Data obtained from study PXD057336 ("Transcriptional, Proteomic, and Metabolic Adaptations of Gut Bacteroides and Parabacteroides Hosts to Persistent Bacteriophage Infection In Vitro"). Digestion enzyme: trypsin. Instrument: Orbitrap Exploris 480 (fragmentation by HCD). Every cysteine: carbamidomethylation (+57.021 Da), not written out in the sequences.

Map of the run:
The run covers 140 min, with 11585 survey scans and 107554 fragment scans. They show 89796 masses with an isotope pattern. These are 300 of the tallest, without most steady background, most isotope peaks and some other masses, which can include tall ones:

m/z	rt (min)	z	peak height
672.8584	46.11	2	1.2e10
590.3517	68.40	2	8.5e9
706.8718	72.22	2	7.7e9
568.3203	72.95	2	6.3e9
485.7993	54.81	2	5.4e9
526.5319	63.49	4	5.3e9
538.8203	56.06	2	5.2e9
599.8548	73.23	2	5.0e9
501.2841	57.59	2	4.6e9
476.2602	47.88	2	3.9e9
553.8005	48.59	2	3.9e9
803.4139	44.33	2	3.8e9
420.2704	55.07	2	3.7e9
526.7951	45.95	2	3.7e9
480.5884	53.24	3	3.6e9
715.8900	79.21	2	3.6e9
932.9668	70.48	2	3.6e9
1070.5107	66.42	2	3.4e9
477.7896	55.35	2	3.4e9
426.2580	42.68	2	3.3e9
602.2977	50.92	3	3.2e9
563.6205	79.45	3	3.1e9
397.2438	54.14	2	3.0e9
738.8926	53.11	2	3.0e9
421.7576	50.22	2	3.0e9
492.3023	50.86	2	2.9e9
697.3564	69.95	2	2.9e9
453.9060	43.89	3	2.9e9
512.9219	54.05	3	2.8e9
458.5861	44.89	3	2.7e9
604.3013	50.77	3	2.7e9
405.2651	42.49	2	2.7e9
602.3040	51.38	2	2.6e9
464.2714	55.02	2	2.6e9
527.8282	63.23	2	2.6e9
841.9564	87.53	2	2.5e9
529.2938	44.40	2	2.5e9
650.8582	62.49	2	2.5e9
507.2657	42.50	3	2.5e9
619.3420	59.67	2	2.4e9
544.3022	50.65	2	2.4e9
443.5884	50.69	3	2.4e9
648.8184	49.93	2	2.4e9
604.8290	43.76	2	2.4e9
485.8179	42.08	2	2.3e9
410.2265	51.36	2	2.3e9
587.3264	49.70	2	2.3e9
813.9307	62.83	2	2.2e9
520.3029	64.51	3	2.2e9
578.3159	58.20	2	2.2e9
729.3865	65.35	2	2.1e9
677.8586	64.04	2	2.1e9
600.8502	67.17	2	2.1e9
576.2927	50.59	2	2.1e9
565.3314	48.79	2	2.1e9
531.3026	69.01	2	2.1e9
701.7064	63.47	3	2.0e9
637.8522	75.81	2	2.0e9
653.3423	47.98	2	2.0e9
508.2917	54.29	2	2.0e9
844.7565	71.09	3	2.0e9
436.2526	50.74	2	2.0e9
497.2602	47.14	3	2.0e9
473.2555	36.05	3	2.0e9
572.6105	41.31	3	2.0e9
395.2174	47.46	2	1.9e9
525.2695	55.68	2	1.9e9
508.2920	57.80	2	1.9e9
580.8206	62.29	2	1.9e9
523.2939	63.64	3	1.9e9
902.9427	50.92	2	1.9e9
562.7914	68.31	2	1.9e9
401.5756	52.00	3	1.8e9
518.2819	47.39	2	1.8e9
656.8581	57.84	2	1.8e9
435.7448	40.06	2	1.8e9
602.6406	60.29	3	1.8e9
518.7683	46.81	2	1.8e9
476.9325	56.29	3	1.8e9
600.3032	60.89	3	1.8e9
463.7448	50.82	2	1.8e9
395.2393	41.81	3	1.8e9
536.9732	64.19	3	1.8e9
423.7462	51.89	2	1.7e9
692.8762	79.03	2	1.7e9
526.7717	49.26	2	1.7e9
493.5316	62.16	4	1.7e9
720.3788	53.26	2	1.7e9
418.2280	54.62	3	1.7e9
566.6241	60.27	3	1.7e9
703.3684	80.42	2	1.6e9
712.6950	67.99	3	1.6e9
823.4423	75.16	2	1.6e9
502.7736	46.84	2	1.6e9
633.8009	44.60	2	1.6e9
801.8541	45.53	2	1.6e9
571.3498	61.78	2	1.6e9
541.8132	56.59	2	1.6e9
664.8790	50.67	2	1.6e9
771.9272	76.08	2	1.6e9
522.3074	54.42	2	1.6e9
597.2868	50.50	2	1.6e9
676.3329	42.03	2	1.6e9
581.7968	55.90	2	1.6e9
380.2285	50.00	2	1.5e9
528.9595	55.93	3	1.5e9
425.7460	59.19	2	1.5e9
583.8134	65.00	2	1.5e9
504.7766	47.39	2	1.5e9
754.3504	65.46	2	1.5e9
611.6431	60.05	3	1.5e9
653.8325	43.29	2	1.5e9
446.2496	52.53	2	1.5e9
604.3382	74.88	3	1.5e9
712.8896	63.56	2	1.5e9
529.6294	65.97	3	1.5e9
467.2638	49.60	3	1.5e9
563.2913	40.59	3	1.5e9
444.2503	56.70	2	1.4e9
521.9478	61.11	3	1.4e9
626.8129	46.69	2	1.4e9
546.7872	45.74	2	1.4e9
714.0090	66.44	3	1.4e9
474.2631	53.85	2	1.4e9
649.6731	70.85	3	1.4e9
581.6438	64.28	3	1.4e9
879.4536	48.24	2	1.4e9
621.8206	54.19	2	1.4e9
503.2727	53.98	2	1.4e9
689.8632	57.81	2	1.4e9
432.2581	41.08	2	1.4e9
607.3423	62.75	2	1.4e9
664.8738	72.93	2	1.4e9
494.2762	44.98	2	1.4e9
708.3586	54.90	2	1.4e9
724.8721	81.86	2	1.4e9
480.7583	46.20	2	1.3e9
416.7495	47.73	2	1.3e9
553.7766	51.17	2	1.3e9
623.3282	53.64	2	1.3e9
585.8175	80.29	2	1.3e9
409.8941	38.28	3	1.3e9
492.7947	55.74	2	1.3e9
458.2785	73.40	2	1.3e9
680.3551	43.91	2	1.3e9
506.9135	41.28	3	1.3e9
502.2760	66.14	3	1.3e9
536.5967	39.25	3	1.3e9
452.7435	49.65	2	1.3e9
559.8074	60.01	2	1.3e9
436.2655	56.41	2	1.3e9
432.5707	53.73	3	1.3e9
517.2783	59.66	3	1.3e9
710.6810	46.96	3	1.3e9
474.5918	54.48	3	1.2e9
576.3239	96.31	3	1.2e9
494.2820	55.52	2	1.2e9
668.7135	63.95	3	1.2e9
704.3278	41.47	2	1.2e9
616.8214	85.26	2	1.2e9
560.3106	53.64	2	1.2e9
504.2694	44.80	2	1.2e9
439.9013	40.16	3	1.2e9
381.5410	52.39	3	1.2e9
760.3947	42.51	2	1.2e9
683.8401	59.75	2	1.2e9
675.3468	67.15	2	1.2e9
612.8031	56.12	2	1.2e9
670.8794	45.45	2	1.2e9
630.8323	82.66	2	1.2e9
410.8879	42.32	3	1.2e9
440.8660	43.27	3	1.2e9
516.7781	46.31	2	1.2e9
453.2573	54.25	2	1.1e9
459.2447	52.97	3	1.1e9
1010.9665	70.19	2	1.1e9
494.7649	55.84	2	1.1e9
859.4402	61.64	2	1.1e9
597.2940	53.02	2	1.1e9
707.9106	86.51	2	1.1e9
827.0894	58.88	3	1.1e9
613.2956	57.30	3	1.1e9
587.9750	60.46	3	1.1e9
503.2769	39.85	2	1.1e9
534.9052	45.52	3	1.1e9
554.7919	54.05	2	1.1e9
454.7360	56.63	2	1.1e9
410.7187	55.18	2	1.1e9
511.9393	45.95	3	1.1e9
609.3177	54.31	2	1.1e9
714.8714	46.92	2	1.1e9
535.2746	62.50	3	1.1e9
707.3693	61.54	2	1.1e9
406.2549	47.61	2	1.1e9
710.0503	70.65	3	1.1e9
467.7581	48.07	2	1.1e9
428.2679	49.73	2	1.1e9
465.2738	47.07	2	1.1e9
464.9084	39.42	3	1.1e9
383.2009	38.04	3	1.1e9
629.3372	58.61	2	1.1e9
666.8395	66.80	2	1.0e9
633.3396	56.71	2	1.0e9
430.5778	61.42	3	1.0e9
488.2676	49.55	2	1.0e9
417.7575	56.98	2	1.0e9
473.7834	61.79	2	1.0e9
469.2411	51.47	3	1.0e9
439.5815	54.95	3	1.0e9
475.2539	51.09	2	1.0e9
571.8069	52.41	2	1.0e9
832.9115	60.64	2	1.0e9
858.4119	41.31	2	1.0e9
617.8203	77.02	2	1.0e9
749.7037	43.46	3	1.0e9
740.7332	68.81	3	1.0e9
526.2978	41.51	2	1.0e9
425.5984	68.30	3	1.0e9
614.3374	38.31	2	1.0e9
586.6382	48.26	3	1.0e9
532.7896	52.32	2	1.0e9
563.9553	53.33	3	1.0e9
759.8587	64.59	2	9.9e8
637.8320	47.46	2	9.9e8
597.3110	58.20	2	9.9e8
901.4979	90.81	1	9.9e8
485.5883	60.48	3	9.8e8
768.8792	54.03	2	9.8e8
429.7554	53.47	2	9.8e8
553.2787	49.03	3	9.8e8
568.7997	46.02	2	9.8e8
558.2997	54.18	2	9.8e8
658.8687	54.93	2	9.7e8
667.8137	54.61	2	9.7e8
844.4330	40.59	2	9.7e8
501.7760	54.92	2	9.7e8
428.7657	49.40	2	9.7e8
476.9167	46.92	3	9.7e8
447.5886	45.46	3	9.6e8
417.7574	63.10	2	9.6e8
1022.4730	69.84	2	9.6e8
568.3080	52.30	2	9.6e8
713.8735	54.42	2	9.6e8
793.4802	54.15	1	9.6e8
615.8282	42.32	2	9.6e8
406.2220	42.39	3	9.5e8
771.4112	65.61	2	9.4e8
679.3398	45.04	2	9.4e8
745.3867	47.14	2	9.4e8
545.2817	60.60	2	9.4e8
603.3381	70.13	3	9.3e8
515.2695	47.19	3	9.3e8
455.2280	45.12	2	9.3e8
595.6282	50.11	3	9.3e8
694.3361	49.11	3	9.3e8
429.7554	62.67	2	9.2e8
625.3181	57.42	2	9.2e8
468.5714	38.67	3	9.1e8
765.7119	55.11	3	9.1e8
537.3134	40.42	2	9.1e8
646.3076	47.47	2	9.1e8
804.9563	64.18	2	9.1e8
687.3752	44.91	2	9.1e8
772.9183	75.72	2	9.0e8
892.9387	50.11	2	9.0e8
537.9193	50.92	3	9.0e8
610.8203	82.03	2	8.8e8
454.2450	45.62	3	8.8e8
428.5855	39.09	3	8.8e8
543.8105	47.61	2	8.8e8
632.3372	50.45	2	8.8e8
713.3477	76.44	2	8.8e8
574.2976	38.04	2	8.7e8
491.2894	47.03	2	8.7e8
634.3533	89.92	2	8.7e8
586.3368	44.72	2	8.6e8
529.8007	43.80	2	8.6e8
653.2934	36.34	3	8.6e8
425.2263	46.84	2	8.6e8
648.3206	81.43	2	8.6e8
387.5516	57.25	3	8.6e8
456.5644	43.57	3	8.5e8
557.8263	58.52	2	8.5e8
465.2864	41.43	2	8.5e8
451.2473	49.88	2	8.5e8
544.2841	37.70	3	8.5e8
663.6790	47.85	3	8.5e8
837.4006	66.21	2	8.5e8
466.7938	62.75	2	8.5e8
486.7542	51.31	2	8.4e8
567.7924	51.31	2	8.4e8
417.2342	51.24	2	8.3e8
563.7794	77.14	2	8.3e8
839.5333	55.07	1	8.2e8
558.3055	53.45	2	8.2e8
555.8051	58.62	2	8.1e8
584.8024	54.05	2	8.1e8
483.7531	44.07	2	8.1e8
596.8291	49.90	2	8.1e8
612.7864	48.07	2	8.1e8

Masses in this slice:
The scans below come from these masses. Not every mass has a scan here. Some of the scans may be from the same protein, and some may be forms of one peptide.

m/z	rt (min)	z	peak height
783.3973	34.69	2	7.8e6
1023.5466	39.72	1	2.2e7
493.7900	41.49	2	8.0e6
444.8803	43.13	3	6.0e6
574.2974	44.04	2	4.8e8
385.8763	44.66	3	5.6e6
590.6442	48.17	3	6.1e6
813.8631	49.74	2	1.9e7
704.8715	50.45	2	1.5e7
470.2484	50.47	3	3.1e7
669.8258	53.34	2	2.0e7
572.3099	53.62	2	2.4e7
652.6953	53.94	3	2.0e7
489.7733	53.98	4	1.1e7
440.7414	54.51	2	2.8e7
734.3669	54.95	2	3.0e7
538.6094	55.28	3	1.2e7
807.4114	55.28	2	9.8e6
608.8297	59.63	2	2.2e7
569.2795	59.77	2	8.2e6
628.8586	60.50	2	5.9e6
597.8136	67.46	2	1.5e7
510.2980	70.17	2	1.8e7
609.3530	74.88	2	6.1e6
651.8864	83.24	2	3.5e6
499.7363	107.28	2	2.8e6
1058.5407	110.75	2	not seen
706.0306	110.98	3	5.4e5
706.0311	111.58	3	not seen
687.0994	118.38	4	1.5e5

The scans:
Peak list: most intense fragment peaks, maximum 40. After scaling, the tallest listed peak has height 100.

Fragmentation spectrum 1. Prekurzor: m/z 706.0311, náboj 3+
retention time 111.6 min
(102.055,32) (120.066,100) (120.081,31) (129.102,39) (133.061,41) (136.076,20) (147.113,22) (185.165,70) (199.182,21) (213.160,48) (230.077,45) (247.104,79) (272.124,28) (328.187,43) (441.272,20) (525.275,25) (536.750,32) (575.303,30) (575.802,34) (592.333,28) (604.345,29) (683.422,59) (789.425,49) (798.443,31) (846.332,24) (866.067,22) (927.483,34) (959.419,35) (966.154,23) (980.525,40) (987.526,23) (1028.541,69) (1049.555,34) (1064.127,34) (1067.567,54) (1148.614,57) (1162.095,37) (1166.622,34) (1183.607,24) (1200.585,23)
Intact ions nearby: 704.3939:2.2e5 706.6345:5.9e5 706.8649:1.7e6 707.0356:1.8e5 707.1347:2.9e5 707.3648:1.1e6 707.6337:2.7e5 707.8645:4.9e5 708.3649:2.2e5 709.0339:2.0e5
Fragment matches: [(147.113, "y(1) +K"), (604.345, "y(5)"), (789.425, "y(7) +GQ"), (846.332, "b(7)"), (959.419, "b(8) +I"), (129.102, "y(1)-H2O"), (102.055, "a(1)"), (120.081, "immonium F")]
Putative IDs:
1. ECQEADIIIAALGQPNFVK, 0.90
Protein: Bifunctional protein FolD (folD, A0A3E4KY90, Bacteroides intestinalis)
Another precursor seems to contribute: VLDLIAHM[+15.9949]ASVNN, 2+, precursor 706.86. Ions: y(1) 133.061, b(2) 213.160, y(2) 247.104, b(3) 328.187, b(4) 441.272, b(9) 980.525, b(11) 1166.622

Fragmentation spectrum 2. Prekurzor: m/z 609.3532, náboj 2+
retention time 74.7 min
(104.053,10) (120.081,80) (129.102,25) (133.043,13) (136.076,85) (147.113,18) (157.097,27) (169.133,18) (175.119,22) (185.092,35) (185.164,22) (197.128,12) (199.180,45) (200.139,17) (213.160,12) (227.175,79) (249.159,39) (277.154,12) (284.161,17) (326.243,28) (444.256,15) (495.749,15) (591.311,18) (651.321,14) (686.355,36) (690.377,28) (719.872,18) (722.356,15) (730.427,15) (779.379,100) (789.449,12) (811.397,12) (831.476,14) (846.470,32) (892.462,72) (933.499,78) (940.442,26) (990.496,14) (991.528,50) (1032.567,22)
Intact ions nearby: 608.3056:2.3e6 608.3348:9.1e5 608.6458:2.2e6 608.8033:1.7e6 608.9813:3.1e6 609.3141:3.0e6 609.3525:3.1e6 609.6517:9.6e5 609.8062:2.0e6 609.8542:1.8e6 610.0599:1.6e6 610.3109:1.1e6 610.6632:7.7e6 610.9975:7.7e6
Fragment matches: [(175.119, "y(1) +R"), (651.321, "y(6)"), (722.356, "y(7) +A"), (779.379, "y(8) +G"), (892.462, "y(9) +I"), (991.528, "y(10) +V"), (227.175, "b(2) +IL"), (326.243, "b(3) +V"), (199.180, "a(2)"), (185.164, "internal-LV-CO"), (213.160, "internal-LV"), (120.081, "immonium F")]
Putative IDs:
1. ILVIGANGFTGR, 0.99
Protein: dTDP-4-dehydrorhamnose reductase (DWX27_09035, A0AAQ0LTJ8, Bacteroides intestinalis)

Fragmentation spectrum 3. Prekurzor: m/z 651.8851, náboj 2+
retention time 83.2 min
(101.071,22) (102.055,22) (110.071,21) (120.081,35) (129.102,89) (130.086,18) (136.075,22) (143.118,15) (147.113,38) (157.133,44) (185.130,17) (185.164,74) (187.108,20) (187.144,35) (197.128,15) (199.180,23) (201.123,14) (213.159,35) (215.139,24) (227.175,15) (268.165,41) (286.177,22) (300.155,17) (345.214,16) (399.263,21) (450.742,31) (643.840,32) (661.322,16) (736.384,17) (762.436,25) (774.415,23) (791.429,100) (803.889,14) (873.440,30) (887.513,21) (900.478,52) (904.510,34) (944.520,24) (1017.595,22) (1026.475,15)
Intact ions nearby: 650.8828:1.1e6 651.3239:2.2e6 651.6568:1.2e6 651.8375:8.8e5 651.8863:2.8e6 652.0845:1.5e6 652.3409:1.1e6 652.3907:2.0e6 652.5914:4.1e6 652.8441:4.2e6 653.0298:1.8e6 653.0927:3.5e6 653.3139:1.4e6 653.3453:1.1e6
Fragment matches: [(147.113, "y(1) +K"), (791.429, "y(7)"), (904.510, "y(8) +I"), (1017.595, "y(9) +I"), (187.108, "b(2) +VS"), (286.177, "b(3) +V"), (399.263, "b(4) +I"), (129.102, "y(1)-H2O"), (130.086, "y(1)-NH3"), (774.415, "y(7)-NH3"), (268.165, "b(3)-H2O"), (102.055, "immonium E"), (136.075, "immonium Y")]
Putative IDs:
1. VSVIIPVYGVEK, 0.90
Protein: Glycosyltransferase family 2 protein (F6S82_17205, A0A1H3ZCR2, Bacteroides xylanisolvens)

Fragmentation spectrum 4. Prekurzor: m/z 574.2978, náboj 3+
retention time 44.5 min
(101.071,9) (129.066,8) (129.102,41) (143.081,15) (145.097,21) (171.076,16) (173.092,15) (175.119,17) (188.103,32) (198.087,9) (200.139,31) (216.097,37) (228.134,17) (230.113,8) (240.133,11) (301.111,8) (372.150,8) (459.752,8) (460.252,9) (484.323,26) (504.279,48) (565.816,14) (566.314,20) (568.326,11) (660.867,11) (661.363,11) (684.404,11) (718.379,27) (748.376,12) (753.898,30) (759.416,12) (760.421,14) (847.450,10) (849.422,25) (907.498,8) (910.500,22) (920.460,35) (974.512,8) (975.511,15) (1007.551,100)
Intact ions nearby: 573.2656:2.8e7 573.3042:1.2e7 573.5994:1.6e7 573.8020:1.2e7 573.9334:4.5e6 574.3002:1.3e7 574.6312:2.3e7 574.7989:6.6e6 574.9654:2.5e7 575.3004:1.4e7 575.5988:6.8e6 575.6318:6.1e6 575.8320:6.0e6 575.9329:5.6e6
Fragment matches: [(175.119, "y(1) +R"), (760.421, "y(6)"), (847.450, "y(7) +S"), (101.071, "immonium Q")]
Putative IDs:
1. SGSFGLINPSLTWGQR via the M+1 peak, 0.50
2. M[+15.9949]ITLDRNALRDCVK, 0.05
The fragments do not clearly separate these candidates.
Protein: TonB-dependent receptor (HMPREF2531_05208, A0A139KN88, Bacteroides intestinalis), if the peptide is right

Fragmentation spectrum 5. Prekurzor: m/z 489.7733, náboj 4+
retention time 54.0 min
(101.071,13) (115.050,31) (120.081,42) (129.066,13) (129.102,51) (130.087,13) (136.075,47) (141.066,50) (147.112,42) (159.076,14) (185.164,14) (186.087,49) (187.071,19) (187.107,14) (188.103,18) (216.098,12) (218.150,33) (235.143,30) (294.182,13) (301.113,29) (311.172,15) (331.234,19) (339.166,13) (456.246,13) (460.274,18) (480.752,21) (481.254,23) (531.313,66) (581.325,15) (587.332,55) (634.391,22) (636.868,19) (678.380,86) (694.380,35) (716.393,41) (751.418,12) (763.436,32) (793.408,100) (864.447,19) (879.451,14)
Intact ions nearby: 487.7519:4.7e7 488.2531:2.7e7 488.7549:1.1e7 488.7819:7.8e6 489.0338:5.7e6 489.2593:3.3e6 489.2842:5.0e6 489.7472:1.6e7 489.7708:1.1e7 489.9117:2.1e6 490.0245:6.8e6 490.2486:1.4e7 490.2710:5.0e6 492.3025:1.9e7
Fragment matches: [(147.112, "y(1) +K"), (587.332, "y(11)^2+"), (636.868, "y(12)^2+ +V"), (694.380, "y(13)^2+ +D"), (187.071, "b(2) +EG"), (456.246, "b(5) +AVV"), (129.102, "y(1)-H2O"), (130.087, "y(1)-NH3"), (339.166, "b(4)-H2O"), (159.076, "a(2)")]
Putative IDs:
1. EGAVVIDVGTTRVPDATKK, 0.90
Protein: Bifunctional protein FolD (folD, A0A3E4KY90, Bacteroides intestinalis)
Another precursor seems to contribute: GGADFAEIAK, 2+, precursor 489.75. Ions: b(2) 115.050, b(3) 186.087, y(2) 218.150, b(4) 301.113, y(3) 331.234, y(4) 460.274, y(5) 531.313, y(6) 678.380, y(7) 793.408, y(8) 864.447

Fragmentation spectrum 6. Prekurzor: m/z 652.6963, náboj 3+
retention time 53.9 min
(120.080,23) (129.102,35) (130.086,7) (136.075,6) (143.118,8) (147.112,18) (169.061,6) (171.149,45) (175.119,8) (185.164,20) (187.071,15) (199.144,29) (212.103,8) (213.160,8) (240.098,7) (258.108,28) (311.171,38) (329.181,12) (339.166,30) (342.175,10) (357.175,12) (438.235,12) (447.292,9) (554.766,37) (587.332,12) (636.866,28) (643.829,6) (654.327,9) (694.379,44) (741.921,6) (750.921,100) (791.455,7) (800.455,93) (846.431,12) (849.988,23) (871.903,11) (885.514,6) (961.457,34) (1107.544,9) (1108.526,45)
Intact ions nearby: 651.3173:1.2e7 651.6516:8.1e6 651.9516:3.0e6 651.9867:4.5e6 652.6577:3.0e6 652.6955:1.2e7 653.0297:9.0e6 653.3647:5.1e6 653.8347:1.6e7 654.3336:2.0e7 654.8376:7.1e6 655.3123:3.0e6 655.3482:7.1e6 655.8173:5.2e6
The same neutral mass as scan 5, in a different charge state and at about the same time. Recurring here: scan 5's b(2), y(1), y(11)^2+, y(12)^2+ and y(13)^2+.
Fragment matches: [(147.112, "y(1) +K"), (447.292, "y(4) +ATK"), (587.332, "y(11)^2+"), (636.866, "y(12)^2+ +V"), (694.379, "y(13)^2+ +D"), (750.921, "y(14)^2+ +I"), (800.455, "y(15)^2+ +V"), (849.988, "y(16)^2+ +V"), (885.514, "y(17)^2+ +A"), (187.071, "b(2) +EG"), (258.108, "b(3) +A"), (357.175, "b(4) +V"), (129.102, "y(1)-H2O"), (130.086, "y(1)-NH3"), (741.921, "y(14)-H2O^2+"), (791.455, "y(15)-H2O^2+"), (169.061, "b(2)-H2O"), (240.098, "b(3)-H2O"), (339.166, "b(4)-H2O"), (438.235, "b(5)-H2O"), (329.181, "a(4)"), (171.149, "internal-VV-CO"), (185.164, "internal-VI-CO"), (199.144, "internal-VV"), (213.160, "internal-VI")]
Putative IDs:
1. EGAVVIDVGTTRVPDATKK, 0.99
Protein: Bifunctional protein FolD (folD, A0A3E4KY90, Bacteroides intestinalis)

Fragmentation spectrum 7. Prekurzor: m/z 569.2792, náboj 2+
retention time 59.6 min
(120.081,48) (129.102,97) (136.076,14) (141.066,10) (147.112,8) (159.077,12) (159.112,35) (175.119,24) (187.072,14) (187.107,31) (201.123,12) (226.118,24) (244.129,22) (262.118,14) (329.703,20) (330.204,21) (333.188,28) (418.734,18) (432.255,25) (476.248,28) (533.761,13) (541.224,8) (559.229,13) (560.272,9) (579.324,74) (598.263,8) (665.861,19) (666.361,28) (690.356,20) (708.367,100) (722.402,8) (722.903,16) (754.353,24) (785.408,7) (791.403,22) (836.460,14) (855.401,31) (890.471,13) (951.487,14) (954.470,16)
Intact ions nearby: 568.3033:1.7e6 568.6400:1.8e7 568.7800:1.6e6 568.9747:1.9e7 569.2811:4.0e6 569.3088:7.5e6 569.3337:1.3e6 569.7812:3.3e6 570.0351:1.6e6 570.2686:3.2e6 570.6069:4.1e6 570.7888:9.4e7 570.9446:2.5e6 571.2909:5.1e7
Fragment matches: [(175.119, "y(1) +R"), (579.324, "y(4) +IQY"), (708.367, "y(5) +E"), (201.123, "b(2) +IS"), (690.356, "y(5)-H2O"), (541.224, "b(6)-H2O"), (560.272, "precursor-H2O^2+"), (136.076, "immonium Y")]
Putative IDs:
1. ISGDGEIQYR, 0.90
Protein: Outer membrane beta-barrel protein (FSA05_15560, A0A5C6KD37, Parabacteroides distasonis)

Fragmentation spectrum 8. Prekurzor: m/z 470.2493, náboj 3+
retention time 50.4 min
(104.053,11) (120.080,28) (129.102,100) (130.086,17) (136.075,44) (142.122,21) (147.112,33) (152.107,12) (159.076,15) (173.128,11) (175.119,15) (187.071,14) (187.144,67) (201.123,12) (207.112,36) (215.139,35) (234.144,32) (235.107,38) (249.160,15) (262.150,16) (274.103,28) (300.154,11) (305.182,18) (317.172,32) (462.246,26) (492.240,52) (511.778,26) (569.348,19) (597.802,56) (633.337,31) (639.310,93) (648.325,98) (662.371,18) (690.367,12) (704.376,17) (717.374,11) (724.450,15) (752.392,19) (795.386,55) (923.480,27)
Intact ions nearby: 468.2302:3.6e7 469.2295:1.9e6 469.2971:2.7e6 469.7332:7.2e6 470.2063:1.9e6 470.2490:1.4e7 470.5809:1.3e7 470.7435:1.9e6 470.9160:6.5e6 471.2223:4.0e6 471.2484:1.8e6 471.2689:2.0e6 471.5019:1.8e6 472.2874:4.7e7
Fragment matches: [(147.112, "y(1) +K"), (234.144, "y(2) +S"), (305.182, "y(3) +A"), (648.325, "y(6) +DEV"), (795.386, "y(7) +F"), (923.480, "y(8) +K"), (462.246, "y(8)^2+"), (511.778, "y(9)^2+ +V"), (597.802, "y(11)^2+ +GD"), (215.139, "b(2) +LT"), (129.102, "y(1)-H2O"), (130.086, "y(1)-NH3"), (187.144, "a(2)"), (159.076, "internal-TG"), (274.103, "internal-TGD"), (120.080, "immonium F")]
Putative IDs:
1. LTGDVKFDEVASK, 0.99
Protein: Bifunctional protein FolD (folD, A0A3E4KY90, Bacteroides intestinalis)
Another precursor seems to contribute: ADIFTESR, 2+, precursor 469.73. Ions: y(1) 175.119, b(2) 187.071, y(2) 262.150, b(3) 300.154, y(4) 492.240, y(5) 639.310, y(6) 752.392

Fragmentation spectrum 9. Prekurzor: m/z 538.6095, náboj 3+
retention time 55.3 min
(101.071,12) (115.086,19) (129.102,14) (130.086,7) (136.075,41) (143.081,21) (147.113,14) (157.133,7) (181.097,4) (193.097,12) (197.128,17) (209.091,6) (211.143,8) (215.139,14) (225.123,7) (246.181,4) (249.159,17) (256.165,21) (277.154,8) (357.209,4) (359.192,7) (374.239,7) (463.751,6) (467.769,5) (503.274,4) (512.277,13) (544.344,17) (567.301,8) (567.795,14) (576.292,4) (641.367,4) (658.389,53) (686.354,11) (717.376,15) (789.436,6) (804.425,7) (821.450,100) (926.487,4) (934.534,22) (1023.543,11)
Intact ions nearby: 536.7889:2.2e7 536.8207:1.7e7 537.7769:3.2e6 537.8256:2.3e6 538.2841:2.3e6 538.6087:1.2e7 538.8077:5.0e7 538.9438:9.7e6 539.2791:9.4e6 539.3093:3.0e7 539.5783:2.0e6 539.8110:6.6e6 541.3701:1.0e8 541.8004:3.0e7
Fragment matches: [(147.113, "y(1) +K"), (789.436, "y(7)"), (926.487, "y(8) +H"), (463.751, "y(8)^2+"), (1023.543, "y(9) +P"), (512.277, "y(9)^2+"), (686.354, "y(12)^2+ +GYQ"), (129.102, "y(1)-H2O"), (130.086, "y(1)-NH3"), (503.274, "y(9)-H2O^2+"), (567.301, "y(10)-H2O^2+"), (567.795, "y(10)-NH3^2+"), (225.123, "b(2)-H2O"), (215.139, "a(2)"), (101.071, "immonium Q"), (136.075, "immonium Y")]
Putative IDs:
1. ELGYQPHTLEEGIK, 0.90
Protein: dTDP-4-dehydrorhamnose reductase (DWX27_09035, A0AAQ0LTJ8, Bacteroides intestinalis)
Another precursor seems to contribute: AAIYNGLQVK, 2+, precursor 538.81. Ions: b(2) 143.081, y(2) 246.181, b(3) 256.165, y(3) 374.239, y(5) 544.344, y(6) 658.389, y(7) 821.450, y(8) 934.534

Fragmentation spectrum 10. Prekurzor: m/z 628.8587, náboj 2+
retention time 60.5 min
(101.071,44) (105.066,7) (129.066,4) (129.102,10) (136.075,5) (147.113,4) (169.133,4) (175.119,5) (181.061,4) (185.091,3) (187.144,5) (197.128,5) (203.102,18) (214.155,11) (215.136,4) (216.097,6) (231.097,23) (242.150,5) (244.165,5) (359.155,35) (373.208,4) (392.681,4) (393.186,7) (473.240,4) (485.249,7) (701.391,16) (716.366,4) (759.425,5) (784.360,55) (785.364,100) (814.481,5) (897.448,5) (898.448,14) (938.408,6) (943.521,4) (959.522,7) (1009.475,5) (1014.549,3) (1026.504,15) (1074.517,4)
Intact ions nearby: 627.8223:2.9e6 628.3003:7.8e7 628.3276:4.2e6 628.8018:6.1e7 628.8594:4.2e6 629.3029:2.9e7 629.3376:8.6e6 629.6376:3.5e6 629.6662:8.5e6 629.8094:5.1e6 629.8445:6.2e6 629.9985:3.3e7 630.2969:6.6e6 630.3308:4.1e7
Fragment matches: [(147.113, "y(1) +K"), (759.425, "y(7)"), (215.136, "b(2) +TL"), (129.102, "y(1)-H2O"), (197.128, "b(2)-H2O"), (187.144, "a(2)")]
Putative IDs:
1. TLSPVTTPELAK, 0.90
Protein: Glycosyl hydrolase family 65 central catalytic domain protein (BILFYP9_04164, A0A6N2X366, Bacteroides intestinalis)
Another precursor seems to contribute: TEQIPSDFYR, 2+, precursor 628.30. Ions: y(1) 175.119, b(2) 231.097, b(3) 359.155, y(3) 485.249, y(6) 784.360, y(7) 897.448

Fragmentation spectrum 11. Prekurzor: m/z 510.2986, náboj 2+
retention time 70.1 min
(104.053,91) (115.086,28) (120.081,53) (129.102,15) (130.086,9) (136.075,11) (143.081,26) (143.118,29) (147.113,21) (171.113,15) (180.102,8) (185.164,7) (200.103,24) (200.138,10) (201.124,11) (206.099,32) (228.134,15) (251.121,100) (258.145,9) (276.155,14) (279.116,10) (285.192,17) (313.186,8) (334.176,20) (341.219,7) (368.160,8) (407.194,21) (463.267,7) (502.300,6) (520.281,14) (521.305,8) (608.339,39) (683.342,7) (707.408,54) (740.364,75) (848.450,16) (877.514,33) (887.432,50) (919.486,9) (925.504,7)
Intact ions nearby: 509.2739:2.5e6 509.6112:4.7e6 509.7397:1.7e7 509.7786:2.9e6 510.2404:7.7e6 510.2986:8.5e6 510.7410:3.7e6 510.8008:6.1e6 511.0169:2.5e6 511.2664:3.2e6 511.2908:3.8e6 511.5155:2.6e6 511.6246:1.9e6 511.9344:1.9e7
Fragment matches: [(147.113, "y(1) +K"), (521.305, "y(4) +FNL"), (608.339, "y(5) +S"), (707.408, "y(6) +V"), (877.514, "y(8) +GL"), (143.081, "b(2) +AA"), (200.103, "b(3) +G"), (313.186, "b(4) +L"), (129.102, "y(1)-H2O"), (130.086, "y(1)-NH3"), (115.086, "a(2)"), (285.192, "a(4)"), (334.176, "internal-VSF"), (341.219, "internal-AGLV"), (120.081, "immonium F")]
Putative IDs:
1. AAGLVSFNLK, 0.99
Protein: Integrin beta-7 (DWZ95_05450, A0A3E4KT87, Bacteroides intestinalis)
Another precursor seems to contribute: MFGYLMEK, 2+, precursor 509.74. Ions: y(2) 276.155, b(2) 279.116, y(3) 407.194, y(4) 520.281, y(5) 683.342, y(6) 740.364, y(7) 887.432

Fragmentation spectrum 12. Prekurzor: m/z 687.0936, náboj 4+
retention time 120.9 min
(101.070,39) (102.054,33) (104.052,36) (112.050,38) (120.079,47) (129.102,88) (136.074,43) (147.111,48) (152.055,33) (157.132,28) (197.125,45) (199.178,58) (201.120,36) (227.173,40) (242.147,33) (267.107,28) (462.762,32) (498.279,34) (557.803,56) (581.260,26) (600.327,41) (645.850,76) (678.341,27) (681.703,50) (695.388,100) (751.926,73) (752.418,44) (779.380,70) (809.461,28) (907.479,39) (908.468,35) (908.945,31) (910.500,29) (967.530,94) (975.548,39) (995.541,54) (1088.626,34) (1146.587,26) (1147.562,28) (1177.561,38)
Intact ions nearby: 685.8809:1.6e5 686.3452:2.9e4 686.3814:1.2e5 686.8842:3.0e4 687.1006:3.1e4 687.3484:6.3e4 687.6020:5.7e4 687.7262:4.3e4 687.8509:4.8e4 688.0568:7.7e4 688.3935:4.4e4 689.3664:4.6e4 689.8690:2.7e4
Fragment matches: no assignments
Putative IDs: unassigned

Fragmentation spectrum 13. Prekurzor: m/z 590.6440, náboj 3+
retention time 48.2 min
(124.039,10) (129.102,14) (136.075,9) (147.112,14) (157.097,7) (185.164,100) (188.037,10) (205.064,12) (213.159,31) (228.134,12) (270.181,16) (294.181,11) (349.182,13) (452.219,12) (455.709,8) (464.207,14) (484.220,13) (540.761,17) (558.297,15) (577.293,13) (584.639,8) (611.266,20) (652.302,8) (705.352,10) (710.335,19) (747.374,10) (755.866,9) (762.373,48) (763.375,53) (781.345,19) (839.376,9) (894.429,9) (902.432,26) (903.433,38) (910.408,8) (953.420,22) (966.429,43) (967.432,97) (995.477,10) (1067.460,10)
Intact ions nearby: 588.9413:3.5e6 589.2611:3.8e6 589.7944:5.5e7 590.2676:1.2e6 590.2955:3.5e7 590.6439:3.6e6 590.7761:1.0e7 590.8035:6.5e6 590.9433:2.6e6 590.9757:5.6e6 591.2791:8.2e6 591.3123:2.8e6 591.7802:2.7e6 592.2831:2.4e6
Fragment matches: [(147.112, "y(1) +K"), (747.374, "b(6)"), (755.866, "b(13)^2+"), (129.102, "y(1)-H2O"), (584.639, "precursor-H2O^3+"), (136.075, "immonium Y")]
Putative IDs:
1. RELGYQPHTLEEGIK, 0.60
Protein: dTDP-4-dehydrorhamnose reductase (DWX27_09035, A0AAQ0LTJ8, Bacteroides intestinalis), if the peptide is right
Another precursor seems to contribute: VIGM[+15.9949]GGALDSSR, 2+, precursor 589.79. Ions: b(2) 213.159, b(3) 270.181, y(3) 349.182, y(4) 464.207, y(5) 577.293, y(7) 705.352, y(8) 762.373, y(10) 966.429

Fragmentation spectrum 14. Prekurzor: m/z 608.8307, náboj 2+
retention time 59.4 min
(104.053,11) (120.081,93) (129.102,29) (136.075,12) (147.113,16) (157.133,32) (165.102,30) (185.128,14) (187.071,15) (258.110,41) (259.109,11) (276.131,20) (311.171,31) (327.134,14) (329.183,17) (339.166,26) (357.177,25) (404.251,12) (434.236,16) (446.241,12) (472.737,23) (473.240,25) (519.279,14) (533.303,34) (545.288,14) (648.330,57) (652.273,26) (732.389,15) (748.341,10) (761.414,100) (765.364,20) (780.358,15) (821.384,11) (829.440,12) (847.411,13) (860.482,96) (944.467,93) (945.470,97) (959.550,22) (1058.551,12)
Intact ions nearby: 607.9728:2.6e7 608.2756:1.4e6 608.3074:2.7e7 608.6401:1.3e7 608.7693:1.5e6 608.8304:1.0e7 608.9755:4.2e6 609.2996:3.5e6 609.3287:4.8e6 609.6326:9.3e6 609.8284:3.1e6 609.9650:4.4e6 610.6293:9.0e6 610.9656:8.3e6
Against scan 6, the neutral mass is about 739.42 Da lighter. Shared peaks include scan 6's b(2), b(3) and b(4).
Fragment matches: [(434.236, "y(4)"), (533.303, "y(5) +V"), (648.330, "y(6) +D"), (761.414, "y(7) +I"), (860.482, "y(8) +V"), (959.550, "y(9) +V"), (187.071, "b(2) +EG"), (258.110, "b(3) +A"), (357.177, "b(4) +V"), (339.166, "b(4)-H2O"), (329.183, "a(4)")]
Putative IDs:
1. EGAVVIDVGTTR, 0.99
Protein: Bifunctional protein FolD (folD, A0A3E4KY90, Bacteroides intestinalis)
Another precursor seems to contribute: FQQTM[+15.9949]ILPDNVDKEK, 3+, precursor 607.97. Ions: y(1) 147.113, y(3) 404.251, y(4) 519.279, b(5) 652.273, y(6) 732.389, b(6) 765.364, y(7) 847.411, y(8) 944.467

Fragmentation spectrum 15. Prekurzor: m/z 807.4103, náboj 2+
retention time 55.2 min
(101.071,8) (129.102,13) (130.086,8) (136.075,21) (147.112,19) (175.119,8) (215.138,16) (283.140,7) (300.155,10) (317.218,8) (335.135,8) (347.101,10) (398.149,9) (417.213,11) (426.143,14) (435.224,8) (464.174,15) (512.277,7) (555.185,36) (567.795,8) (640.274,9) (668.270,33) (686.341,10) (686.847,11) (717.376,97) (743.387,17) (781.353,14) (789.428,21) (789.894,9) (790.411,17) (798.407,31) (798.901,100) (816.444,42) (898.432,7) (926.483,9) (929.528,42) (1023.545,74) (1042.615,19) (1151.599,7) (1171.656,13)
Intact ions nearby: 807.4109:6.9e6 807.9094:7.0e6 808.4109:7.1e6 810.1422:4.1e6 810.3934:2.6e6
The same neutral mass as scan 9, in a different charge state and at about the same time. The peaks in common include that scan's y(1), y(7), y(8), y(9), y(9)^2+ and y(12)^2+.
Fragment matches: [(147.112, "y(1) +K"), (317.218, "y(3) +GI"), (789.428, "y(7)"), (926.483, "y(8) +H"), (1023.545, "y(9) +P"), (512.277, "y(9)^2+"), (1151.599, "y(10) +Q"), (686.341, "y(12)^2+ +GY"), (300.155, "b(3) +ELG"), (129.102, "y(1)-H2O"), (130.086, "y(1)-NH3"), (567.795, "y(10)-NH3^2+"), (215.138, "a(2)"), (798.407, "precursor-H2O^2+"), (798.901, "precursor-NH3^2+"), (101.071, "immonium Q"), (136.075, "immonium Y"), (686.847, "y(12)^2+ isotope")]
Putative IDs:
1. ELGYQPHTLEEGIK, 0.99
Protein: dTDP-4-dehydrorhamnose reductase (DWX27_09035, A0AAQ0LTJ8, Bacteroides intestinalis)

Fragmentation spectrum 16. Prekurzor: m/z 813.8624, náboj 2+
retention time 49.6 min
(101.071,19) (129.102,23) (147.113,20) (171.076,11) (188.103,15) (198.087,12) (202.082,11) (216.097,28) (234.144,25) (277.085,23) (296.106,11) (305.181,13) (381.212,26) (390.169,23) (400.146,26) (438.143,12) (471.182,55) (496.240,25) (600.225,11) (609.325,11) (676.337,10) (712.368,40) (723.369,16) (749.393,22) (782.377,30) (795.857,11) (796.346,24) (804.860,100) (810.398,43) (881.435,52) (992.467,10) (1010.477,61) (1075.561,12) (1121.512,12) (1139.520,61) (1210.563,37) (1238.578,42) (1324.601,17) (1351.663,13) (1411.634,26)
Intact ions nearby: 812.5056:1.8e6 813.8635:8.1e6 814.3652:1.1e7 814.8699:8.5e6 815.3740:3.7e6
Fragment matches: [(147.113, "y(1) +K"), (234.144, "y(2) +S"), (381.212, "y(3) +F"), (496.240, "y(4) +D"), (609.325, "y(5) +L"), (723.369, "y(6) +N"), (810.398, "y(7) +S"), (881.435, "y(8) +A"), (1010.477, "y(9) +E"), (1139.520, "y(10) +E"), (1210.563, "y(11) +A"), (1324.601, "y(12) +N"), (1411.634, "y(13) +S"), (216.097, "b(2) +QS"), (129.102, "y(1)-H2O"), (992.467, "y(9)-H2O"), (1121.512, "y(10)-H2O"), (198.087, "b(2)-H2O"), (400.146, "b(4)-NH3"), (471.182, "b(5)-NH3"), (600.225, "b(6)-NH3"), (101.071, "a(1)"), (188.103, "a(2)"), (804.860, "precursor-H2O^2+"), (202.082, "internal-SN")]
Putative IDs:
1. QSSNAEEASNLDFSK, 0.99
Protein: Integrin beta-7 (DWZ95_05450, A0A3E4KT87, Bacteroides intestinalis)
Another precursor seems to contribute: M[+15.9949]EISNTSHPFYTGK, 2+, precursor 814.37. Ions: b(2) 277.085, y(3) 305.181, b(3) 390.169, y(6) 712.368, y(11) 1238.578, y(12) 1351.663

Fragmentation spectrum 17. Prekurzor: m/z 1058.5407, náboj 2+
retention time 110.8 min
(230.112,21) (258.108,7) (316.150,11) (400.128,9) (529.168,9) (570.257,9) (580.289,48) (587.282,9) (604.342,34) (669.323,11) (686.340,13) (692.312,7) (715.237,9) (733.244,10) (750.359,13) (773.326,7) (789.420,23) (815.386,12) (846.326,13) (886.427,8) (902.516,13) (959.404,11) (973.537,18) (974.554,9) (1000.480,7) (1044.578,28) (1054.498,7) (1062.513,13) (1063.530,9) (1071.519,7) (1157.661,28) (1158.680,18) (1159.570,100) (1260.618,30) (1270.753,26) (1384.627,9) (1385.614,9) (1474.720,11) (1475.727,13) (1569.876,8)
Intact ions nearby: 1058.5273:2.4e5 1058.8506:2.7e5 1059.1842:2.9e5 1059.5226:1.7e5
Same neutral mass as scan 1, in a different charge state. The peaks in common include that scan's b(7), b(8), y(5) and y(7).
Fragment matches: [(604.342, "y(5)"), (789.420, "y(7) +GQ"), (902.516, "y(8) +L"), (973.537, "y(9) +A"), (1044.578, "y(10) +A"), (1157.661, "y(11) +I"), (1270.753, "y(12) +I"), (1569.876, "y(15) +ADI"), (733.244, "b(6)"), (846.326, "b(7) +I"), (959.404, "b(8) +I"), (400.128, "b(3)-H2O"), (529.168, "b(4)-H2O"), (715.237, "b(6)-H2O"), (1054.498, "b(9)-H2O")]
Putative IDs:
1. ECQEADIIIAALGQPNFVK, 0.99
Protein: Bifunctional protein FolD (folD, A0A3E4KY90, Bacteroides intestinalis)
Another precursor seems to contribute: QATSAQVEANASQNVSIDVTPPANVEAGNYK, 3+, precursor 1058.51. Ions: b(7) 686.340, b(8) 815.386, b(9) 886.427, y(10) 1062.513, y(11) 1159.570, y(12) 1260.618

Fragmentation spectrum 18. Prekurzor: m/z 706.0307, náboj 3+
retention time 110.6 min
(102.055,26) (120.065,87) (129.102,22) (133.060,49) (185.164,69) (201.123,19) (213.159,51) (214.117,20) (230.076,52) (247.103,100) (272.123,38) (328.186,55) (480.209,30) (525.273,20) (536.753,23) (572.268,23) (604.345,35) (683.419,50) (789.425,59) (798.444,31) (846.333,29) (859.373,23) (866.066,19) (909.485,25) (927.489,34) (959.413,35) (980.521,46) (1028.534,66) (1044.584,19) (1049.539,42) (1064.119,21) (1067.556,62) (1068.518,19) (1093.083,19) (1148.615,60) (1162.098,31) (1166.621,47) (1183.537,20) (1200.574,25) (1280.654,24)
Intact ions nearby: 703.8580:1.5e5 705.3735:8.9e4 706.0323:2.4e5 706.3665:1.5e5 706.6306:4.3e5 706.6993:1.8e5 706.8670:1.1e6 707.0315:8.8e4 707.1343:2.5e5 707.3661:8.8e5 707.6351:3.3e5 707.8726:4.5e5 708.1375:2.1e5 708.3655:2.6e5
The same precursor as scan 1. The peaks in common include scan 1's b(7), b(8), y(5) and y(7).
Fragment matches: [(604.345, "y(5)"), (789.425, "y(7) +GQ"), (1044.584, "y(10) +AAL"), (846.333, "b(7)"), (959.413, "b(8) +I"), (129.102, "y(1)-H2O"), (102.055, "a(1)")]
Putative IDs:
1. ECQEADIIIAALGQPNFVK, 0.90
Protein: Bifunctional protein FolD (folD, A0A3E4KY90, Bacteroides intestinalis)
Another precursor seems to contribute: VLDLIAHM[+15.9949]ASVNN, 2+, precursor 706.87. Ions: y(1) 133.060, b(2) 213.159, y(2) 247.103, b(3) 328.186, y(8) 859.373, b(8) 909.485, b(9) 980.521, b(10) 1067.556, b(11) 1166.621, y(11) 1200.574

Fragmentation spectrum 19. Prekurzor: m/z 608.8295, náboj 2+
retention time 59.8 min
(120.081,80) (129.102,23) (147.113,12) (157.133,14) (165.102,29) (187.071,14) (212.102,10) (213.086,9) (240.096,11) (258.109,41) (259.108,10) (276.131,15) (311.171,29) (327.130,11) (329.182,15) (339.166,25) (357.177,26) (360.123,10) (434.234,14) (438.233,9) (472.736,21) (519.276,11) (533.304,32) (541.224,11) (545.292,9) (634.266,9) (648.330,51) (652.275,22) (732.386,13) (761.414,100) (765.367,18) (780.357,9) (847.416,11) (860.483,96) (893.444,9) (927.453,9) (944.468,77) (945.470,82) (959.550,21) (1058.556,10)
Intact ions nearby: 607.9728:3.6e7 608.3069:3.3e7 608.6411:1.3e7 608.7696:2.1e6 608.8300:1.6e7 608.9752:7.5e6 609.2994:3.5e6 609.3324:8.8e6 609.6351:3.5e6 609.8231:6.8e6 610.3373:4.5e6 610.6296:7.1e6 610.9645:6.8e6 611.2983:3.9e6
Same precursor as scan 14 and at about the same time. The peaks in common include scan 14's b(3), b(4), y(4), y(5), y(6), y(7), y(8) and y(9).
Fragment matches: [(434.234, "y(4)"), (533.304, "y(5) +V"), (648.330, "y(6) +D"), (761.414, "y(7) +I"), (860.483, "y(8) +V"), (959.550, "y(9) +V"), (187.071, "b(2) +EG"), (258.109, "b(3) +A"), (357.177, "b(4) +V"), (240.096, "b(3)-H2O"), (339.166, "b(4)-H2O"), (438.233, "b(5)-H2O"), (329.182, "a(4)")]
Putative IDs:
1. EGAVVIDVGTTR, 0.99
Protein: Bifunctional protein FolD (folD, A0A3E4KY90, Bacteroides intestinalis)
Another precursor seems to contribute: FQQTM[+15.9949]ILPDNVDKEK, 3+, precursor 607.97. Ions: y(1) 147.113, y(4) 519.276, b(5) 652.275, y(6) 732.386, y(7) 847.416, y(8) 944.468

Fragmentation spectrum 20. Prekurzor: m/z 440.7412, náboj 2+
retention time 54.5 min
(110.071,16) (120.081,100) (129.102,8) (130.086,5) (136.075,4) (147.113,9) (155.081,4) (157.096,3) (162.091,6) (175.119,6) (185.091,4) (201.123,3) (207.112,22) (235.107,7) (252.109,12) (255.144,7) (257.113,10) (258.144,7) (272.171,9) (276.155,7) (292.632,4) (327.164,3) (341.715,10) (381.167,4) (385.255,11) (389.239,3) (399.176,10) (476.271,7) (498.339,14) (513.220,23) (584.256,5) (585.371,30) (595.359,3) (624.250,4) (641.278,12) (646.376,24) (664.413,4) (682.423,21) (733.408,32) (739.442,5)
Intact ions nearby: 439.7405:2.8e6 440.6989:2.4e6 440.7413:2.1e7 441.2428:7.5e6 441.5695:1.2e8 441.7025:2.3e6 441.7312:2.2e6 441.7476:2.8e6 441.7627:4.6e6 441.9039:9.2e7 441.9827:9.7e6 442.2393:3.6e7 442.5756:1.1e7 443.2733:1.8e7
Fragment matches: [(147.113, "y(1) +K"), (276.155, "y(2) +E"), (389.239, "y(3) +I"), (476.271, "y(4) +S"), (646.376, "y(6) +GL"), (733.408, "y(7) +S"), (235.107, "b(2) +FS"), (129.102, "y(1)-H2O"), (130.086, "y(1)-NH3"), (258.144, "y(2)-H2O"), (207.112, "a(2)"), (201.123, "internal-LS"), (120.081, "immonium F")]
Putative IDs:
1. FSGLSIEK, 0.99
Protein: dTDP-4-dehydrorhamnose reductase (DWX27_09035, A0AAQ0LTJ8, Bacteroides intestinalis)
Another precursor seems to contribute: HNFNAGPSILPR, 3+, precursor 441.57. Ions: y(1) 175.119, b(2) 252.109, y(2) 272.171, y(3) 385.255, b(3) 399.176, y(4) 498.339, b(4) 513.220, b(5) 584.256, y(5) 585.371, b(6) 641.278, y(6) 682.423, y(7) 739.442

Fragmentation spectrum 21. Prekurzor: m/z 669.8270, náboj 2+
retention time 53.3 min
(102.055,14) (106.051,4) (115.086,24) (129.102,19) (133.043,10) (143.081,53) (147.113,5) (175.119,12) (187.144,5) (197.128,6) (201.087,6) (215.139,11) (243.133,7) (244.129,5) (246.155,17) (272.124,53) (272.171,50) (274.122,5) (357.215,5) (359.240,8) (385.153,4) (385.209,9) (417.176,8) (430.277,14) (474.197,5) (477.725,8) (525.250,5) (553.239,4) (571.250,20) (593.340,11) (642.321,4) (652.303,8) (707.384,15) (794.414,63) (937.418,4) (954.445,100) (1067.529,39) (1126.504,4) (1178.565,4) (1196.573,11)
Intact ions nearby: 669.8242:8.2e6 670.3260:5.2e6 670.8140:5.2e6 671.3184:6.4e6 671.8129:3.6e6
Fragment matches: [(175.119, "y(1) +R"), (246.155, "y(2) +A"), (359.240, "y(3) +I"), (430.277, "y(4) +A"), (593.340, "y(5) +Y"), (707.384, "y(6) +N"), (794.414, "y(7) +S"), (954.445, "y(8) +C"), (477.725, "y(8)^2+"), (1067.529, "y(9) +L"), (1196.573, "y(10) +E"), (143.081, "b(2) +AA"), (272.124, "b(3) +E"), (385.209, "b(4) +L"), (937.418, "y(8)-NH3"), (1178.565, "y(10)-H2O"), (115.086, "a(2)"), (244.129, "a(3)"), (357.215, "a(4)"), (201.087, "internal-AE"), (215.139, "internal-EL-CO"), (243.133, "internal-EL"), (274.122, "internal-LC"), (102.055, "immonium E"), (133.043, "immonium C(cam)")]
Putative IDs:
1. AAELCSNYAIAR, 0.99
Protein: dTDP-4-dehydrorhamnose reductase (DWX27_09035, A0AAQ0LTJ8, Bacteroides intestinalis)

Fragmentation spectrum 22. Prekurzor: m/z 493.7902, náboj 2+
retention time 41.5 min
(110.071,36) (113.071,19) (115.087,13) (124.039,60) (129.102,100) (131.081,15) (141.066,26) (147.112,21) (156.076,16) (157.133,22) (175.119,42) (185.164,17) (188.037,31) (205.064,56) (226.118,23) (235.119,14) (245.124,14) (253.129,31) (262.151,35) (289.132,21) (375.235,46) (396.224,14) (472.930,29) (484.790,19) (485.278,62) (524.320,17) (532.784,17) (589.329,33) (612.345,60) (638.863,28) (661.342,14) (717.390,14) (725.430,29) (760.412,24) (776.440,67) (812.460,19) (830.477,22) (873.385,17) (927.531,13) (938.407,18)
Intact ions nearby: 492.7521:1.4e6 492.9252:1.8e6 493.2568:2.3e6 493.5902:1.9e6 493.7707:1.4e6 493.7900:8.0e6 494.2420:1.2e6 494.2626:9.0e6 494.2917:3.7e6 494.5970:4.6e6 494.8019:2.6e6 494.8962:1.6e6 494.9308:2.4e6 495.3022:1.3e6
Fragment matches: [(175.119, "y(1) +R"), (262.151, "y(2) +S"), (375.235, "y(3) +L"), (717.390, "y(6) +LND"), (830.477, "y(7) +I"), (612.345, "b(5)"), (725.430, "b(6) +L"), (812.460, "b(7) +S"), (245.124, "y(2)-NH3"), (484.790, "precursor-H2O^2+"), (485.278, "precursor-NH3^2+")]
Putative IDs:
1. RILNDLSR, 0.99
Protein: dTDP-4-dehydrorhamnose reductase (DWX27_09035, A0AAQ0LTJ8, Bacteroides intestinalis)

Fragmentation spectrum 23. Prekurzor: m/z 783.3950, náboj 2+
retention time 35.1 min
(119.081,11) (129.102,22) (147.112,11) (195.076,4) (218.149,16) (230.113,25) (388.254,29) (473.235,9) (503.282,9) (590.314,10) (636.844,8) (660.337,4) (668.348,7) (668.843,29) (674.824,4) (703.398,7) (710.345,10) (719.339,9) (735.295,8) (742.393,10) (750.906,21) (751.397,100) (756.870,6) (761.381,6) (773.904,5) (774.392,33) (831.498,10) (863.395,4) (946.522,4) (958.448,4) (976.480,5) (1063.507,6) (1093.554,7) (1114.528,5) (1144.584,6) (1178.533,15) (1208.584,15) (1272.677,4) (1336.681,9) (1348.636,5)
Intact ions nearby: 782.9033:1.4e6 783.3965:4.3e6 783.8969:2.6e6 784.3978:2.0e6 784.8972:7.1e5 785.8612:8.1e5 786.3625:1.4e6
Fragment matches: no assignments
Putative IDs: unidentified
Several fragments fit a peptide of similar m/z: TQKDM[+15.9949]DKLSNGLAK, 2+, precursor 782.90. Ions: y(1) 147.112, y(2) 218.149, b(2) 230.113, y(4) 388.254, b(4) 473.235, b(6) 735.295, b(7) 863.395, b(8) 976.480, b(9) 1063.507

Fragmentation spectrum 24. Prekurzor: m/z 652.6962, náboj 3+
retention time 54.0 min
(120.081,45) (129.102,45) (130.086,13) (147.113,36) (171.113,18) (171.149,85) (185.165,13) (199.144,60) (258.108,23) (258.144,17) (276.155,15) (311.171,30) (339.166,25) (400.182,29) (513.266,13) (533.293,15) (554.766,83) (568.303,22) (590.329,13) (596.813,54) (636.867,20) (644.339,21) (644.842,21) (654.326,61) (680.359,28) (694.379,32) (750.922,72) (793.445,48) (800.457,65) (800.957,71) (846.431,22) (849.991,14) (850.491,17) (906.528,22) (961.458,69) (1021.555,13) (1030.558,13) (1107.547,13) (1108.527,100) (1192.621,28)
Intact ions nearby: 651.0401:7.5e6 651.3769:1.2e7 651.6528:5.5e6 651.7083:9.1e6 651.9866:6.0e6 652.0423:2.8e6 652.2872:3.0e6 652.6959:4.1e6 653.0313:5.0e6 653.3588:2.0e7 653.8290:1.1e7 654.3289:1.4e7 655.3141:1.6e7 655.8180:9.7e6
Same precursor as scan 6 and at about the same time. Recurring here: scan 6's b(3), y(1), y(12)^2+, y(13)^2+, y(14)^2+, y(15)^2+ and y(16)^2+.
Fragment matches: [(147.113, "y(1) +K"), (636.867, "y(12)^2+"), (694.379, "y(13)^2+ +D"), (750.922, "y(14)^2+ +I"), (800.457, "y(15)^2+ +V"), (849.991, "y(16)^2+ +V"), (258.108, "b(3) +EGA"), (129.102, "y(1)-H2O"), (130.086, "y(1)-NH3"), (339.166, "b(4)-H2O"), (258.144, "internal-VGT"), (513.266, "internal-PDATK"), (800.957, "y(15)^2+ isotope"), (850.491, "y(16)^2+ isotope")]
Putative IDs:
1. EGAVVIDVGTTRVPDATKK, 0.90
Protein: Bifunctional protein FolD (folD, A0A3E4KY90, Bacteroides intestinalis)

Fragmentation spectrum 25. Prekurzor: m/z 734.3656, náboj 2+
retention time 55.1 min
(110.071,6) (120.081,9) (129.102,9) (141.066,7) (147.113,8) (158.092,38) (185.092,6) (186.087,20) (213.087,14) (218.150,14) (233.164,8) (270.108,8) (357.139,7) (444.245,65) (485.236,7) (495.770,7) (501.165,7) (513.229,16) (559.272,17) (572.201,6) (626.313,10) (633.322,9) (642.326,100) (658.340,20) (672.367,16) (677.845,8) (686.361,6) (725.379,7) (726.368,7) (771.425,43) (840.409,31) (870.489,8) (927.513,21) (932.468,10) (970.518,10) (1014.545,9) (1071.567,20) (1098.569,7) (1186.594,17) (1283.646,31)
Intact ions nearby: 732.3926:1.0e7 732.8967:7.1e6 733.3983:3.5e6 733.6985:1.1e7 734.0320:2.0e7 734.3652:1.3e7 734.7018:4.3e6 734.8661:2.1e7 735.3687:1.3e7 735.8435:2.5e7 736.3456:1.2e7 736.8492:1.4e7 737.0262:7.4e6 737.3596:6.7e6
Fragment matches: [(147.113, "y(1) +K"), (932.468, "y(9)"), (129.102, "y(1)-H2O"), (725.379, "precursor-H2O^2+")]
Putative IDs:
1. TATYVGDVSQGIEK, 0.60
Protein: dTDP-4-dehydrorhamnose reductase (DWX27_09035, A0AAQ0LTJ8, Bacteroides intestinalis), if the peptide is right
Another precursor seems to contribute: NAPDGSGVIVDPEAK, 2+, precursor 734.86. Ions: b(2) 186.087, y(2) 218.150, y(4) 444.245, y(5) 559.272, y(6) 658.340, y(7) 771.425, y(8) 870.489, y(9) 927.513, y(10) 1014.545, y(11) 1071.567, y(12) 1186.594, y(13) 1283.646

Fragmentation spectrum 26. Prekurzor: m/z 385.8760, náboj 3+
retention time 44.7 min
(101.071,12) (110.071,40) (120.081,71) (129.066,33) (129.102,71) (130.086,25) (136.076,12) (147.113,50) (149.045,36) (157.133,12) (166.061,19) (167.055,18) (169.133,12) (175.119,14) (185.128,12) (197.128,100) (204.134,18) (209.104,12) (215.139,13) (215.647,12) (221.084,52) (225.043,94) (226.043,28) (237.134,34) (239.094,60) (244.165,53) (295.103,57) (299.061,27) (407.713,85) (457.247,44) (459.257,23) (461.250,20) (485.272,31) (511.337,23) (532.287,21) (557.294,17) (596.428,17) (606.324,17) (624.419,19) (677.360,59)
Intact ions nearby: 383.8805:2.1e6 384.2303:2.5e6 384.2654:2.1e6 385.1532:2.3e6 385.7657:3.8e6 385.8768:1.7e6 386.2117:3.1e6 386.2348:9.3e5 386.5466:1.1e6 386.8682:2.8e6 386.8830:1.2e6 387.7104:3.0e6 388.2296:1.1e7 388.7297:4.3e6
Fragment matches: [(147.113, "y(1) +K"), (244.165, "y(2) +P"), (459.257, "y(4) +TN"), (606.324, "y(5) +F"), (677.360, "y(6) +A"), (407.713, "y(7)^2+ +H"), (457.247, "y(8)^2+ +V"), (129.102, "y(1)-H2O"), (130.086, "y(1)-NH3"), (461.250, "b(4)-H2O"), (532.287, "b(5)-H2O"), (215.139, "a(2)"), (110.071, "immonium H"), (120.081, "immonium F")]
Putative IDs:
1. EIVHAFTNPK, 0.99
Protein: Glycosyltransferase family 2 protein (DWX27_20870, A0A3E4KRN8, Bacteroides intestinalis)

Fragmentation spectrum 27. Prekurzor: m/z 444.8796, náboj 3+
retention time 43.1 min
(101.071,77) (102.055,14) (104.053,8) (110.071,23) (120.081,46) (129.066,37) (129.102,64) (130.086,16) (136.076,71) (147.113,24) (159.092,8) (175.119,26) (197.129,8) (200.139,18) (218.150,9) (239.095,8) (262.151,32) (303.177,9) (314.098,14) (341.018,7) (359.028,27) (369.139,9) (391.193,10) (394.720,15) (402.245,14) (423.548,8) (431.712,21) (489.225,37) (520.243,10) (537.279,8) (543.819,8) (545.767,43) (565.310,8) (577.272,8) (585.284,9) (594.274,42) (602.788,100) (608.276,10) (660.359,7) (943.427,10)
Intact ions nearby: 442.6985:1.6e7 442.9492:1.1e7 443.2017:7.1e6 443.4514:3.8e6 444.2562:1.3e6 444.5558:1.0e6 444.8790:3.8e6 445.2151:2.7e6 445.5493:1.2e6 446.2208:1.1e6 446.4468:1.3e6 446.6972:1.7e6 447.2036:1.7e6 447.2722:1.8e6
Fragment matches: [(175.119, "y(1) +R"), (262.151, "y(2) +S"), (391.193, "y(3) +E"), (577.272, "y(4) +W"), (431.712, "y(6)^2+ +RE"), (489.225, "y(7)^2+ +D"), (545.767, "y(8)^2+ +L"), (602.788, "y(9)^2+ +N"), (129.066, "b(2) +GA"), (594.274, "y(9)-NH3^2+"), (101.071, "a(2)"), (102.055, "immonium E"), (159.092, "immonium W")]
Putative IDs:
1. GANLDREWESR, 0.99
Protein: Glycosyl hydrolase family 65 central catalytic domain protein (BILFYP9_04164, A0A6N2X366, Bacteroides intestinalis)

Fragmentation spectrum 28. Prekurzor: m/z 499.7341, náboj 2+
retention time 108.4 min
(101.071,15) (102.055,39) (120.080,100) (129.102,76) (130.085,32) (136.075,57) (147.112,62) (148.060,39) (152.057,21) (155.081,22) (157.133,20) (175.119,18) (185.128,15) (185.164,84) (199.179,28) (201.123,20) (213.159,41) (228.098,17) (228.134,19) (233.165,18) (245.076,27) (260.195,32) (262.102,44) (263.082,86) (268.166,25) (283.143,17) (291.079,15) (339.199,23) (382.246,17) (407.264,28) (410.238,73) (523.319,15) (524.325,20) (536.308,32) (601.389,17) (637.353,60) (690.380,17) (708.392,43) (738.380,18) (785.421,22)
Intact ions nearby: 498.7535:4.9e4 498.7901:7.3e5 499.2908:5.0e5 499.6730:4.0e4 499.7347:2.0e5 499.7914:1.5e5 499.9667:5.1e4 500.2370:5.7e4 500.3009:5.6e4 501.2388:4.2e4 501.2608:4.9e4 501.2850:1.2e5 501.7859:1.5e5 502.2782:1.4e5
Fragment matches: no assignments
Putative IDs: none found

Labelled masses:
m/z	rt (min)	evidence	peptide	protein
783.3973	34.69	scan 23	unassigned	-
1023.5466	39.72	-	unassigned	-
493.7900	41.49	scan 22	RILNDLSR	dTDP-4-dehydrorhamnose reductase (A0AAQ0LTJ8)
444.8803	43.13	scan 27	GANLDREWESR	Glycosyl hydrolase family 65 central catalytic domain protein (A0A6N2X366)
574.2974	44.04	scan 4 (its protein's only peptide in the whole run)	SGSFGLINPSLTWGQR via the M+1 peak (uncertain)	TonB-dependent receptor (A0A139KN88), if the peptide is right (rests on one peptide)
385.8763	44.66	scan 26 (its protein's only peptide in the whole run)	EIVHAFTNPK	Glycosyltransferase family 2 protein (A0A3E4KRN8) (rests on one peptide)
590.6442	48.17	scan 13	RELGYQPHTLEEGIK (uncertain)	dTDP-4-dehydrorhamnose reductase (A0AAQ0LTJ8), if the peptide is right
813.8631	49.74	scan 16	QSSNAEEASNLDFSK	Integrin beta-7 (A0A3E4KT87)
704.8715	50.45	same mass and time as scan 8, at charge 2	LTGDVKFDEVASK	folD
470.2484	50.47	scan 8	LTGDVKFDEVASK	folD
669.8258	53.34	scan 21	AAELCSNYAIAR	dTDP-4-dehydrorhamnose reductase (A0AAQ0LTJ8)
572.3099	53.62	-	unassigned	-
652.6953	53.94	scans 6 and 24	EGAVVIDVGTTRVPDATKK	folD
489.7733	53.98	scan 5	EGAVVIDVGTTRVPDATKK	folD
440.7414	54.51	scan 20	FSGLSIEK	dTDP-4-dehydrorhamnose reductase (A0AAQ0LTJ8)
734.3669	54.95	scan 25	TATYVGDVSQGIEK (uncertain)	dTDP-4-dehydrorhamnose reductase (A0AAQ0LTJ8), if the peptide is right
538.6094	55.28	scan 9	ELGYQPHTLEEGIK	dTDP-4-dehydrorhamnose reductase (A0AAQ0LTJ8)
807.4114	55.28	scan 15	ELGYQPHTLEEGIK	dTDP-4-dehydrorhamnose reductase (A0AAQ0LTJ8)
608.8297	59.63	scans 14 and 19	EGAVVIDVGTTR	folD
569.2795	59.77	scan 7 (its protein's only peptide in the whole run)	ISGDGEIQYR	Outer membrane beta-barrel protein (A0A5C6KD37) (rests on one peptide)
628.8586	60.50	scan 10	TLSPVTTPELAK	Glycosyl hydrolase family 65 central catalytic domain protein (A0A6N2X366)
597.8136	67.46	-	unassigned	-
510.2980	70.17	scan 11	AAGLVSFNLK	Integrin beta-7 (A0A3E4KT87)
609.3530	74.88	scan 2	ILVIGANGFTGR	dTDP-4-dehydrorhamnose reductase (A0AAQ0LTJ8)
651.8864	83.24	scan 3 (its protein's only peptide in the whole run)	VSVIIPVYGVEK	Glycosyltransferase family 2 protein (A0A1H3ZCR2) (rests on one peptide)
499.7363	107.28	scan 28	unassigned	-
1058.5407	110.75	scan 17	ECQEADIIIAALGQPNFVK	folD
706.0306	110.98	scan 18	ECQEADIIIAALGQPNFVK	folD
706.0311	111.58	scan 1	ECQEADIIIAALGQPNFVK	folD
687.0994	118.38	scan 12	unassigned	-

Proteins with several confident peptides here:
- Scans 1, 5, 6, 8, 14, 17, 18, 19 and 24: 4 peptides of Bifunctional protein FolD (folD, A0A3E4KY90, Bacteroides intestinalis). These scans cover residues 201-219, 225-243 and 248-260 of its 293 residues.
- Scans 2, 9, 15, 20, 21 and 22: 5 peptides of dTDP-4-dehydrorhamnose reductase (DWX27_09035, A0AAQ0LTJ8, Bacteroides intestinalis). These scans cover residues 5-24, 152-163, 270-277 and 281-294 of its 300 residues. Scans 13 and 25 may belong here too.
- Scans 10 and 27: 2 peptides of Glycosyl hydrolase family 65 central catalytic domain protein (BILFYP9_04164, A0A6N2X366, Bacteroides intestinalis). These scans cover residues 53-63 and 645-656 of its 817 residues.
- Scans 11 and 16: 2 peptides of Integrin beta-7 (DWZ95_05450, A0A3E4KT87, Bacteroides intestinalis). These scans cover residues 193-202 and 231-245 of its 249 residues.